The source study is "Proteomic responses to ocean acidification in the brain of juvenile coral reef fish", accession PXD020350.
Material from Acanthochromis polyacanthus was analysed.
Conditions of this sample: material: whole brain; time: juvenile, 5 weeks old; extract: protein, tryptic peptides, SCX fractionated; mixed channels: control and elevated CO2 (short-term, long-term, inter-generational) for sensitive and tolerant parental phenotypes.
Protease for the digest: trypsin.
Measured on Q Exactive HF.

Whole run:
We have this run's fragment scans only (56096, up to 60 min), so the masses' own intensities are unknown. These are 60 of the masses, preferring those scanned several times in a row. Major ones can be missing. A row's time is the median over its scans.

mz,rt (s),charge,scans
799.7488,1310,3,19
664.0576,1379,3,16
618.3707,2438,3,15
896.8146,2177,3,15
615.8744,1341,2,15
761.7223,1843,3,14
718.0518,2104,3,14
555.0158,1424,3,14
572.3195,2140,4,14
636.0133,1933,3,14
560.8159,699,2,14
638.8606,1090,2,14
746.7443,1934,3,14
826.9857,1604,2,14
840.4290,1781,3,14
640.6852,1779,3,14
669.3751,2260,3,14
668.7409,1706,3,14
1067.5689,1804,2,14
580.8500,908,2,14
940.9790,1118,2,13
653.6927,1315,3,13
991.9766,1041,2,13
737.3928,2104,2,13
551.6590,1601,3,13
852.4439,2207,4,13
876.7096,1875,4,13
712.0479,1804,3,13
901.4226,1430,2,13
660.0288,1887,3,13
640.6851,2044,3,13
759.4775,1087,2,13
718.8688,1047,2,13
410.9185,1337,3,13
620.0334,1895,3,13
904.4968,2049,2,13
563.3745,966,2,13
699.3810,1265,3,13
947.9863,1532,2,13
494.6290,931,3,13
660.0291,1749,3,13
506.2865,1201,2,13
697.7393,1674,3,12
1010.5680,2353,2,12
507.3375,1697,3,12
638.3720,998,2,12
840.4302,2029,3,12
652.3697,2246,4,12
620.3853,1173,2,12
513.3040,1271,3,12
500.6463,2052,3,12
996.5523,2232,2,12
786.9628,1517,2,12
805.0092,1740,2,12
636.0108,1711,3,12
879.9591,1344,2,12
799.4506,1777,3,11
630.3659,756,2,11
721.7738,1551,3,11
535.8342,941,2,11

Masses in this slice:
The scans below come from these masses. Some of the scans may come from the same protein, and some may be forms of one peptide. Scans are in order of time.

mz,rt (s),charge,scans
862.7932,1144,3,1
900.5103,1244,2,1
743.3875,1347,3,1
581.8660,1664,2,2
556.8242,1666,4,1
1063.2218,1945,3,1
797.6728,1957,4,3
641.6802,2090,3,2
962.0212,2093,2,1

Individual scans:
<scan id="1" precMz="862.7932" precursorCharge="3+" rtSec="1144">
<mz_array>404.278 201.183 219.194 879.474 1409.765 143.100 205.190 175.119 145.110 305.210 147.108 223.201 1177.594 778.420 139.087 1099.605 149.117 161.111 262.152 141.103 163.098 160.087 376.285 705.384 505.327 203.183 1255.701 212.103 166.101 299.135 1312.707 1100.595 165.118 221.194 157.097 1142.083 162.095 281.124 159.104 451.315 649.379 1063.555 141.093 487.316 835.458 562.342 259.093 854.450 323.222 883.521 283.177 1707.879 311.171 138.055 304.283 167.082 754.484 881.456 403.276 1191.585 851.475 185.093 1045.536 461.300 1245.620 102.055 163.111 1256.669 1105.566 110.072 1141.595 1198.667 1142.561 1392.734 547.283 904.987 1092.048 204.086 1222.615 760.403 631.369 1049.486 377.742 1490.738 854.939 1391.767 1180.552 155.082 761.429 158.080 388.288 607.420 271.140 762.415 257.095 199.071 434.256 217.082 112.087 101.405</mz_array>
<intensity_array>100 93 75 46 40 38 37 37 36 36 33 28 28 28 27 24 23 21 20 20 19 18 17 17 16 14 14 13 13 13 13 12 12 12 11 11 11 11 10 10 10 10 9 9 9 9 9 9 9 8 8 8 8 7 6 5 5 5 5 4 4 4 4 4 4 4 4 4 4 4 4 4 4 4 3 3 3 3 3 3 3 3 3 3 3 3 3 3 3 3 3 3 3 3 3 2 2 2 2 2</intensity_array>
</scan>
Ranking:
1) [iTRAQ8plex]-VTGSETPSNPGGVSEEFK[iTRAQ8plex]R [99%]
Source protein: Pre-mRNA-splicing factor ATP-dependent RNA helicase PRP16 (A0A3Q1EWQ5)
Interpreted peaks:
m/z 404.278: b1
m/z 879.474: b6
m/z 1409.765: y10
m/z 175.119: y1
m/z 305.210: whole tag
m/z 1177.594: b9
m/z 778.420: b5
m/z 1099.605: y6
m/z 376.285: a1
m/z 705.384: y10 2+
m/z 505.327: b2
m/z 1255.701: y8
m/z 212.103: internal PGG
m/z 299.135: internal PSN
m/z 1312.707: y9
m/z 281.124: internal PSN-H2O
m/z 649.379: b4
m/z 1063.555: b8
m/z 487.316: b2-H2O
m/z 562.342: b3
m/z 854.450: y13 2+
m/z 883.521: y4
m/z 1707.879: y13
m/z 311.171: internal PGGV
m/z 754.484: y3
m/z 851.475: a6
m/z 1045.536: b8-H2O
m/z 102.055: imm E
m/z 1198.667: y7
m/z 1392.734: y10-NH3
m/z 904.987: y14 2+
m/z 1092.048: y18 2+
m/z 760.403: b5-H2O
m/z 631.369: b4-H2O
m/z 377.742: y3 2+
m/z 1391.767: y10-H2O
m/z 607.420: y2
m/z 762.415: y11 2+
m/z 112.087: imm R-NH3

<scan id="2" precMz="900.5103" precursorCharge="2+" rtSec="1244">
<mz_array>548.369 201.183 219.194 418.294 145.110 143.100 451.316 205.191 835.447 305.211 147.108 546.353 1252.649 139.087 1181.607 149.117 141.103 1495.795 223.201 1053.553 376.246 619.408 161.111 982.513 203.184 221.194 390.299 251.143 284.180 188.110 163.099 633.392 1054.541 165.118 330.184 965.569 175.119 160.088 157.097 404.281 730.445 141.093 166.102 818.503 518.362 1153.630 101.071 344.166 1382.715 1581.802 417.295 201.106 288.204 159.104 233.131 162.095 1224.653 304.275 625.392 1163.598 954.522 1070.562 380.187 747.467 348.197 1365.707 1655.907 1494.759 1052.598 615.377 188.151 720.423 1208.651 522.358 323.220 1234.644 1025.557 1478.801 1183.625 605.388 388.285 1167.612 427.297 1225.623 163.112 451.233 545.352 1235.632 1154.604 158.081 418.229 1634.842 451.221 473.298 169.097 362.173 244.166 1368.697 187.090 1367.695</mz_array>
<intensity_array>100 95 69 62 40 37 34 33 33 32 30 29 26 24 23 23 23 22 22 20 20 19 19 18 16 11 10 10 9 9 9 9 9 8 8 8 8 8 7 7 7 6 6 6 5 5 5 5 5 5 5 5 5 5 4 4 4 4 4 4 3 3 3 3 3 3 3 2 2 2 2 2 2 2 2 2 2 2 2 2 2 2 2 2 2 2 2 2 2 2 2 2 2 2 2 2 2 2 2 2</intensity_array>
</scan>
Ranking:
1) [iTRAQ8plex]-LQSSDFAQAPK[iTRAQ8plex] [99%]
Source protein: Thioredoxin-like 1 (A0A3Q1HI32)
Interpreted peaks:
m/z 548.369: y2
m/z 418.294: b1
m/z 451.316: y1
m/z 835.447: b5
m/z 305.211: whole tag
m/z 546.353: b2
m/z 1252.649: b9
m/z 1181.607: b8
m/z 1053.553: b7
m/z 619.408: y3
m/z 982.513: b6
m/z 390.299: a1
m/z 633.392: b3
m/z 965.569: y6
m/z 730.445: y4-NH3
m/z 818.503: y5
m/z 518.362: a2
m/z 101.071: imm Q
m/z 1382.715: y10
m/z 1224.653: a9
m/z 1163.598: b8-H2O
m/z 954.522: a6
m/z 747.467: y4
m/z 1365.707: y10-NH3
m/z 615.377: b3-H2O
m/z 720.423: b4
m/z 1234.644: b9-H2O
m/z 1025.557: a7
m/z 605.388: a3
m/z 1235.632: b9-NH3

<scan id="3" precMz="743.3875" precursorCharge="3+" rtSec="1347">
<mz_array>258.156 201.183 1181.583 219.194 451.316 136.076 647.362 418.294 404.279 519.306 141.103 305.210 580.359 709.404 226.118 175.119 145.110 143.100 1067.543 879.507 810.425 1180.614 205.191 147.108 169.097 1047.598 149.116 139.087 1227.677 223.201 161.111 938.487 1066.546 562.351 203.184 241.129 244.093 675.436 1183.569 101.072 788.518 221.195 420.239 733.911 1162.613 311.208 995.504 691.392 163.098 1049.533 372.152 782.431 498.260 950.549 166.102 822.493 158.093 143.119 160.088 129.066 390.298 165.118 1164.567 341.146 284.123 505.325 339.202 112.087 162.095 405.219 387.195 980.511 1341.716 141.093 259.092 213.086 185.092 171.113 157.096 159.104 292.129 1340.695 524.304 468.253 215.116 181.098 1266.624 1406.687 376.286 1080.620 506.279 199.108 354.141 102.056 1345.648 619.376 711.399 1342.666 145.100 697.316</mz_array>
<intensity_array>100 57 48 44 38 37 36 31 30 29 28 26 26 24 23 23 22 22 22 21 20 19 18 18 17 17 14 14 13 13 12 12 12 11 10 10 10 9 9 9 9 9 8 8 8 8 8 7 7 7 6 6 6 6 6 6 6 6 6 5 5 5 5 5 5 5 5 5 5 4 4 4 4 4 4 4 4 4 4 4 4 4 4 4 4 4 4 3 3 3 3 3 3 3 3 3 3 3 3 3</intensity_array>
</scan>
Ranking:
1) [iTRAQ8plex]-VDQYQGADPAGLEEK[iTRAQ8plex] [90%]
Source protein: Thioredoxin-like 1 (A0A3Q1HI32)
Interpreted peaks:
m/z 1181.583: b8
m/z 451.316: y1
m/z 136.076: imm Y
m/z 647.362: b3
m/z 404.279: b1
m/z 519.306: b2
m/z 305.210: whole tag
m/z 580.359: y2
m/z 709.404: y3
m/z 226.118: internal PAG
m/z 879.507: y5
m/z 810.425: b4
m/z 1047.598: y7
m/z 938.487: b5
m/z 1066.546: b7
m/z 562.351: y2-H2O
m/z 244.093: internal GAD
m/z 101.072: imm Q
m/z 1162.613: y8
m/z 995.504: b6
m/z 691.392: y3-H2O
m/z 1049.533: b7-NH3
m/z 372.152: internal QGAD
m/z 782.431: a4
m/z 950.549: y6
m/z 822.493: y4
m/z 1164.567: b8-NH3
m/z 341.146: internal GADP
m/z 284.123: internal ADP
m/z 339.202: internal PAGL
m/z 524.304: y7 2+
m/z 1406.687: b11
m/z 376.286: a1
m/z 102.056: imm E
m/z 619.376: a3

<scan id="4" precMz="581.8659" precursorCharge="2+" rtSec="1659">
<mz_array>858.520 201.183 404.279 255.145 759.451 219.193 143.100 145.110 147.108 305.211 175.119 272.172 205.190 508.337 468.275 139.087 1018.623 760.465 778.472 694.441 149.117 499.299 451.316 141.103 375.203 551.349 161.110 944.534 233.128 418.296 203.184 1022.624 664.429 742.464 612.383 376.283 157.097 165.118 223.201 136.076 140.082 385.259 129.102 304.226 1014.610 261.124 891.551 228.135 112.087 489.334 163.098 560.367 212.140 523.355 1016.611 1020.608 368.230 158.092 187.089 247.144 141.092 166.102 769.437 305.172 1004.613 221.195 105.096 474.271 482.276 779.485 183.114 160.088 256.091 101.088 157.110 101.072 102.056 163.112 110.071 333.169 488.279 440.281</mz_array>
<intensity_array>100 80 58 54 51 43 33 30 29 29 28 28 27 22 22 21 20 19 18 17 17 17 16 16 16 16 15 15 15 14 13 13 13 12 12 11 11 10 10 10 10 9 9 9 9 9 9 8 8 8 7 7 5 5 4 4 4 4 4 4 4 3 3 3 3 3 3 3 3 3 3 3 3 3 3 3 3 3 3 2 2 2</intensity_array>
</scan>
Ranking:
1) [iTRAQ8plex]-VFINLPR [50%]
2) [iTRAQ8plex]-VFLNIPR [50%]
Source protein: Thioredoxin-like 1 (A0A3Q1HI32)
Interpreted peaks (top candidate):
m/z 404.279: b1
m/z 255.145: y2-NH3
m/z 759.451: y6
m/z 305.211: whole tag
m/z 175.119: y1
m/z 272.172: y2
m/z 760.465: b4-H2O
m/z 778.472: b4
m/z 499.299: y4
m/z 375.203: internal FIN
m/z 551.349: b2
m/z 664.429: b3
m/z 612.383: y5
m/z 376.283: a1
m/z 385.259: y3
m/z 891.551: b5
m/z 112.087: imm R-NH3
m/z 523.355: a2
m/z 368.230: y3-NH3
m/z 158.092: y1-NH3
m/z 482.276: y4-NH3
m/z 157.110: y1-H2O

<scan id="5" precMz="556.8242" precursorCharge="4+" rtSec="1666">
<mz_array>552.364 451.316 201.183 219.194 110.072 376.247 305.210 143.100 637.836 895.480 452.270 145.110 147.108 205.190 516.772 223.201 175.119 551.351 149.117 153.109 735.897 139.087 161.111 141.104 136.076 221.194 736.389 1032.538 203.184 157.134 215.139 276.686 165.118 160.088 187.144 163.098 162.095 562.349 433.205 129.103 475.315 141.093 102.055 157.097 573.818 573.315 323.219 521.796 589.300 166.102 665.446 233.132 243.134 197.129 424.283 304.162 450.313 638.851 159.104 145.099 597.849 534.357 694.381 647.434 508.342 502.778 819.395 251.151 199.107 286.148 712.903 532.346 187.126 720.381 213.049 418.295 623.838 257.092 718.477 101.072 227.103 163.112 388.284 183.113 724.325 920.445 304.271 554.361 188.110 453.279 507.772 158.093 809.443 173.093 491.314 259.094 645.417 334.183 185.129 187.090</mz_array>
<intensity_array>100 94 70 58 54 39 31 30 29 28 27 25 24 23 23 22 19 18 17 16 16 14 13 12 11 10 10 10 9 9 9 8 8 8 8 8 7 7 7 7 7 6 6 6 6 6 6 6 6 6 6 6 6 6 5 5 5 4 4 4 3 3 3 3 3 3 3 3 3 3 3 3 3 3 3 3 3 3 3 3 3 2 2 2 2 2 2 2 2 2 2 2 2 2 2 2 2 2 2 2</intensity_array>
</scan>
Ranking:
1) [iTRAQ8plex]-FVTGGEHLELTAITK[iTRAQ8plex] [99%]
Source protein: Opioid binding protein/cell adhesion molecule-like (A0A3Q1FUJ7)
Interpreted peaks:
m/z 552.364: y2
m/z 451.316: y1
m/z 110.072: imm H
m/z 305.210: whole tag
m/z 637.836: b9 2+
m/z 895.480: b6
m/z 516.772: b7 2+
m/z 551.351: b2
m/z 735.897: b11-H2O 2+
m/z 1032.538: b7
m/z 276.686: y2 2+
m/z 102.055: imm E
m/z 573.818: b8 2+ isotope
m/z 573.315: b8 2+
m/z 665.446: y3
m/z 424.283: a1
m/z 534.357: y2-H2O
m/z 694.381: b10 2+
m/z 647.434: y3-H2O
m/z 718.477: y4-H2O
m/z 507.772: b7-H2O 2+

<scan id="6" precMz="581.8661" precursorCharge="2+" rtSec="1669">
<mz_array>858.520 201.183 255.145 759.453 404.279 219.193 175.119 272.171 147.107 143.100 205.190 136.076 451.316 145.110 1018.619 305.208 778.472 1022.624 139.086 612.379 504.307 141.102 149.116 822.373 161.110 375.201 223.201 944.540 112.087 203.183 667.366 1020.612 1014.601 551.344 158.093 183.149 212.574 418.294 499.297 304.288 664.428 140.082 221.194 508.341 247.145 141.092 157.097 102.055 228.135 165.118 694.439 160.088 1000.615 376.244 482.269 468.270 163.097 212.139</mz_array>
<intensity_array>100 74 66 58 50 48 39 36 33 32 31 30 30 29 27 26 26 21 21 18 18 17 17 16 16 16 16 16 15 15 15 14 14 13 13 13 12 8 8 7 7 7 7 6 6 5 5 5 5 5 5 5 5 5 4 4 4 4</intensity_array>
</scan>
Ranking:
1) [iTRAQ8plex]-VFINLPR [50%]
2) [iTRAQ8plex]-VFLNIPR [50%]
Source protein: Thioredoxin-like 1 (A0A3Q1HI32)
Interpreted peaks (top candidate):
m/z 255.145: y2-NH3
m/z 759.453: y6
m/z 404.279: b1
m/z 175.119: y1
m/z 272.171: y2
m/z 305.208: whole tag
m/z 778.472: b4
m/z 612.379: y5
m/z 375.201: internal FIN
m/z 112.087: imm R-NH3
m/z 551.344: b2
m/z 158.093: y1-NH3
m/z 499.297: y4
m/z 664.428: b3
m/z 482.269: y4-NH3

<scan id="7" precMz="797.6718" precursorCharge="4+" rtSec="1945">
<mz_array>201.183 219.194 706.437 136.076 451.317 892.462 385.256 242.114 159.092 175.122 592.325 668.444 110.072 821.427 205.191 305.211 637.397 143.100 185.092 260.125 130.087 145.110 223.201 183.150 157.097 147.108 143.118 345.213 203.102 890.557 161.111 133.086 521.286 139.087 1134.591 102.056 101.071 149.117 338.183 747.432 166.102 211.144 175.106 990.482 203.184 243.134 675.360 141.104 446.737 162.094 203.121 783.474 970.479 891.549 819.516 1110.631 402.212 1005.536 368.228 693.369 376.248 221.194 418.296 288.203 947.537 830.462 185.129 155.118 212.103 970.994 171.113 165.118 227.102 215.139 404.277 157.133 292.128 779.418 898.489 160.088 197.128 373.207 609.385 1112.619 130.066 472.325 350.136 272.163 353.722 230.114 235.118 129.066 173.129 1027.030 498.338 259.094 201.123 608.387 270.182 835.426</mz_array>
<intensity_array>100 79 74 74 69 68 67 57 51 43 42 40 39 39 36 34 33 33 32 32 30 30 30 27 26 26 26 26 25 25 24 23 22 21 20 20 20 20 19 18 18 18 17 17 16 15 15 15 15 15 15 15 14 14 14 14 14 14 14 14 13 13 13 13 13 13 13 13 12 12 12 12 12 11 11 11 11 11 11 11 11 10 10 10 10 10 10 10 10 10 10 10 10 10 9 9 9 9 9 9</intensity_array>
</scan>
Ranking:
1) [iTRAQ8plex]-SEATQALELSEDDYK[iTRAQ8plex]DDGLIPLR at M+1 [99%]
Source protein: Thioredoxin-like 1 (A0A3Q1HI32)
Interpreted peaks:
m/z 136.076: imm Y
m/z 892.462: b6
m/z 385.256: y3
m/z 175.122: y1
m/z 592.325: b3
m/z 668.444: y6
m/z 821.427: b5
m/z 305.211: whole tag
m/z 521.286: b2
m/z 1134.591: b8
m/z 102.056: imm E
m/z 101.071: imm Q
m/z 747.432: y10 2+
m/z 675.360: b4-H2O
m/z 783.474: y7
m/z 1005.536: b7
m/z 368.228: y3-NH3
m/z 693.369: b4
m/z 288.203: y2
m/z 898.489: y8
m/z 1027.030: y15 2+
m/z 498.338: y4

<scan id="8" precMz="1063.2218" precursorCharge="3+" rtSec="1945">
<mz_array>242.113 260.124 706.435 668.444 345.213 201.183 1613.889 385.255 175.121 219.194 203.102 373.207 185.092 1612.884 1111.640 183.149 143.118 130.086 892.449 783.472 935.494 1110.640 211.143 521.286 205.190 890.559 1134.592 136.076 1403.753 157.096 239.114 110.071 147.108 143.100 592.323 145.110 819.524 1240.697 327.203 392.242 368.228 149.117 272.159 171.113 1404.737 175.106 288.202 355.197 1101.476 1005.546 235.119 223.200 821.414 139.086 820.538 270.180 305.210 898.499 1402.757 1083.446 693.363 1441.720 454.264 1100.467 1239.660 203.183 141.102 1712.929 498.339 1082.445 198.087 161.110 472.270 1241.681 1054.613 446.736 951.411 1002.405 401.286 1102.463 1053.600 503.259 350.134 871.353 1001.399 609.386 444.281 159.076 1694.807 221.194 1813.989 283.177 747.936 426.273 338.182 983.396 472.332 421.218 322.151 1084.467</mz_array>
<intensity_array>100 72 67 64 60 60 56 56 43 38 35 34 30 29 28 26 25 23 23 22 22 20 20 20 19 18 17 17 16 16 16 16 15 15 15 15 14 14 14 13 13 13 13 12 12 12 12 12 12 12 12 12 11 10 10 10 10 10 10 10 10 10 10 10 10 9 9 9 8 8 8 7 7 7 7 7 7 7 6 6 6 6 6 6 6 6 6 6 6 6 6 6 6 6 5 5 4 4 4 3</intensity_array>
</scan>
Ranking:
1) [iTRAQ8plex]-SEATQALELSEDDYK[iTRAQ8plex]DDGLIPLR at M+1 [99%]
Source protein: Thioredoxin-like 1 (A0A3Q1HI32)
Interpreted peaks:
m/z 668.444: y6
m/z 385.255: y3
m/z 175.121: y1
m/z 783.472: y7
m/z 521.286: b2
m/z 1134.592: b8
m/z 136.076: imm Y
m/z 592.323: b3
m/z 392.242: b1
m/z 368.228: y3-NH3
m/z 288.202: y2
m/z 1005.546: b7
m/z 305.210: whole tag
m/z 898.499: y8
m/z 1441.720: b21-NH3 2+
m/z 498.339: y4

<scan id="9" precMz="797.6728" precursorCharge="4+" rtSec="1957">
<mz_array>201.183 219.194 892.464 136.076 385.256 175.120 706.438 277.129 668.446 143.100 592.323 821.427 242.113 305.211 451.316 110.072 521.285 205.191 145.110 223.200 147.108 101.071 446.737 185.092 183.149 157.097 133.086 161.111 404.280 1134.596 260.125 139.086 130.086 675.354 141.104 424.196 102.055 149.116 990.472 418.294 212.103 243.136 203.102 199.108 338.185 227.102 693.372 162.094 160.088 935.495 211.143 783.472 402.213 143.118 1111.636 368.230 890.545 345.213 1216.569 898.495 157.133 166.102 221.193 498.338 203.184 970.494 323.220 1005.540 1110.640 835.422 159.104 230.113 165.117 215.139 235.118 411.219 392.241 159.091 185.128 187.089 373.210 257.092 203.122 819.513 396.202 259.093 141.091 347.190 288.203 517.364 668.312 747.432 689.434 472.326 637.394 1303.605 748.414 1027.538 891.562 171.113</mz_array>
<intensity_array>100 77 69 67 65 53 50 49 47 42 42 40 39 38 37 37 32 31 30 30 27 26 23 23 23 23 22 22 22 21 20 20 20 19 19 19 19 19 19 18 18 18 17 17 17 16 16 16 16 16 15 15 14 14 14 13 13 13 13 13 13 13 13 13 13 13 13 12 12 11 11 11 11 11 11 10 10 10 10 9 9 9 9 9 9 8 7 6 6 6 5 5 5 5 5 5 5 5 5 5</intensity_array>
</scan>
Ranking:
1) [iTRAQ8plex]-SEATQALELSEDDYK[iTRAQ8plex]DDGLIPLR at M+1 [99%]
Source protein: Thioredoxin-like 1 (A0A3Q1HI32)
Interpreted peaks:
m/z 892.464: b6
m/z 136.076: imm Y
m/z 385.256: y3
m/z 175.120: y1
m/z 668.446: y6
m/z 592.323: b3
m/z 821.427: b5
m/z 305.211: whole tag
m/z 521.285: b2
m/z 101.071: imm Q
m/z 1134.596: b8
m/z 675.354: b4-H2O
m/z 102.055: imm E
m/z 693.372: b4
m/z 783.472: y7
m/z 368.230: y3-NH3
m/z 898.495: y8
m/z 498.338: y4
m/z 970.494: y14 2+
m/z 1005.540: b7
m/z 392.241: b1
m/z 288.203: y2
m/z 747.432: y10 2+

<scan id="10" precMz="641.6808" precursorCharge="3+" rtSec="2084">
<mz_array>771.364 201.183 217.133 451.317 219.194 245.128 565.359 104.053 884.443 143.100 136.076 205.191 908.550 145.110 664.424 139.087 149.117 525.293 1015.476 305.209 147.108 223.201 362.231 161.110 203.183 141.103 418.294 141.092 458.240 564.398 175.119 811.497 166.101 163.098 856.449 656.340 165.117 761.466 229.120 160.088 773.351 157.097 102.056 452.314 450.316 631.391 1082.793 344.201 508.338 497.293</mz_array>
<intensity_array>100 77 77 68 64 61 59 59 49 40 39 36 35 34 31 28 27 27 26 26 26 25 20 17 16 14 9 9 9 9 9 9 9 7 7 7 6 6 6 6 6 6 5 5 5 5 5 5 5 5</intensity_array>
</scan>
Ranking:
1) [iTRAQ8plex]-GYMDLMPFVNK[iTRAQ8plex] [99%]
Source protein: Thioredoxin-like 1 (A0A3Q1HI32)
Interpreted peaks:
m/z 771.364: b4
m/z 217.133: internal PF-CO
m/z 451.317: y1
m/z 245.128: internal PF
m/z 565.359: y2
m/z 104.053: imm M
m/z 884.443: b5
m/z 136.076: imm Y
m/z 908.550: y5
m/z 664.424: y3
m/z 525.293: b2
m/z 1015.476: b6
m/z 305.209: whole tag
m/z 362.231: b1
m/z 458.240: internal PFVN
m/z 811.497: y4
m/z 856.449: a5
m/z 656.340: b3
m/z 497.293: a2

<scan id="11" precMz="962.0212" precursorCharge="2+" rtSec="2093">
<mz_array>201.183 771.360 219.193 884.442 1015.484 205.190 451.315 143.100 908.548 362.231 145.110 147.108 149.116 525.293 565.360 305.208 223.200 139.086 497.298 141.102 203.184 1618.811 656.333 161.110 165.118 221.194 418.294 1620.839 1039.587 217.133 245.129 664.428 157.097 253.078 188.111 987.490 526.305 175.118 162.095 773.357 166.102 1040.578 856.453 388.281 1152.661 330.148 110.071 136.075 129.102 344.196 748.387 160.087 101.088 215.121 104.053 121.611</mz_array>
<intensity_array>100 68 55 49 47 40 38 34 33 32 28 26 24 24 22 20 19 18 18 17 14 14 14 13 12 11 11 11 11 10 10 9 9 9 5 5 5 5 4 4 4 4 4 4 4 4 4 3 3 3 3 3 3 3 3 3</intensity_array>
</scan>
The same neutral mass as scan 10, in a different charge state and at about the same time. The peaks in common include scan 10's b3, b4, b5, b6, y1, y2, y3 and y5.
Ranking:
1) [iTRAQ8plex]-GYMDLMPFVNK[iTRAQ8plex] [99%]
Source protein: Thioredoxin-like 1 (A0A3Q1HI32)
Interpreted peaks:
m/z 771.360: b4
m/z 884.442: b5
m/z 1015.484: b6
m/z 451.315: y1
m/z 908.548: y5
m/z 362.231: b1
m/z 525.293: b2
m/z 565.360: y2
m/z 305.208: whole tag
m/z 497.298: a2
m/z 656.333: b3
m/z 1039.587: y6
m/z 664.428: y3
m/z 987.490: a6
m/z 856.453: a5
m/z 1152.661: y7
m/z 136.075: imm Y
m/z 344.196: internal PFV
m/z 104.053: imm M

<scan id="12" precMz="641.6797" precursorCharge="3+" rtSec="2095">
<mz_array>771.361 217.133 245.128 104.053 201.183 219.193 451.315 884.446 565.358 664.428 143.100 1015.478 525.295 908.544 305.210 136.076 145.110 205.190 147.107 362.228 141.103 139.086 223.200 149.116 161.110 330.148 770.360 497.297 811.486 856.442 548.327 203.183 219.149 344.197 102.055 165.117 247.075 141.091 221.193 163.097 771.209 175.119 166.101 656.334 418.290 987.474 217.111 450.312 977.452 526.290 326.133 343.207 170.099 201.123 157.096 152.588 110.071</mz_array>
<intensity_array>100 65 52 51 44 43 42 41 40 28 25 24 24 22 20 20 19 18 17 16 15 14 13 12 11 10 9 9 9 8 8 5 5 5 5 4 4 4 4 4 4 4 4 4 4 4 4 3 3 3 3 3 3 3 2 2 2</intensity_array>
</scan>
Same precursor as scan 10 and at about the same time. Shared peaks include that scan's b4, b5, b6, y1, y2, y3, y4 and y5.
Ranking:
1) [iTRAQ8plex]-GYMDLMPFVNK[iTRAQ8plex] [99%]
Source protein: Thioredoxin-like 1 (A0A3Q1HI32)
Interpreted peaks:
m/z 771.361: b4
m/z 217.133: internal PF-CO
m/z 245.128: internal PF
m/z 104.053: imm M
m/z 451.315: y1
m/z 884.446: b5
m/z 565.358: y2
m/z 664.428: y3
m/z 1015.478: b6
m/z 525.295: b2
m/z 908.544: y5
m/z 305.210: whole tag
m/z 136.076: imm Y
m/z 362.228: b1
m/z 497.297: a2
m/z 811.486: y4
m/z 548.327: y2-NH3
m/z 344.197: internal PFV
m/z 247.075: internal MD
m/z 656.334: b3

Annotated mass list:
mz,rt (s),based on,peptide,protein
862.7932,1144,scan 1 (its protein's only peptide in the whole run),[iTRAQ8plex]-VTGSETPSNPGGVSEEFK[iTRAQ8plex]R,Pre-mRNA-splicing factor ATP-dependent RNA helicase PRP16 (A0A3Q1EWQ5) (rests on one peptide)
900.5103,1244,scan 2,[iTRAQ8plex]-LQSSDFAQAPK[iTRAQ8plex],Thioredoxin-like 1 (A0A3Q1HI32)
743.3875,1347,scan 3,[iTRAQ8plex]-VDQYQGADPAGLEEK[iTRAQ8plex],Thioredoxin-like 1 (A0A3Q1HI32)
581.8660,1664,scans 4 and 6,[iTRAQ8plex]-VFINLPR (I or L uncertain),Thioredoxin-like 1 (A0A3Q1HI32)
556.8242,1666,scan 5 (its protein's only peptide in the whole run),[iTRAQ8plex]-FVTGGEHLELTAITK[iTRAQ8plex],Opioid binding protein/cell adhesion molecule-like (A0A3Q1FUJ7) (rests on one peptide)
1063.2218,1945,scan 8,[iTRAQ8plex]-SEATQALELSEDDYK[iTRAQ8plex]DDGLIPLR at M+1,Thioredoxin-like 1 (A0A3Q1HI32)
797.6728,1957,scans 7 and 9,[iTRAQ8plex]-SEATQALELSEDDYK[iTRAQ8plex]DDGLIPLR at M+1,Thioredoxin-like 1 (A0A3Q1HI32)
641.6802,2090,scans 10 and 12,[iTRAQ8plex]-GYMDLMPFVNK[iTRAQ8plex],Thioredoxin-like 1 (A0A3Q1HI32)
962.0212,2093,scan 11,[iTRAQ8plex]-GYMDLMPFVNK[iTRAQ8plex],Thioredoxin-like 1 (A0A3Q1HI32)

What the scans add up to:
- Scans 2, 3, 4, 6, 7, 8, 9, 10, 11 and 12: 5 peptides of Thioredoxin-like 1 (A0A3Q1HI32). These scans cover residues 88-102, 122-132, 182-192, 196-202 and 212-234 of its 289 residues.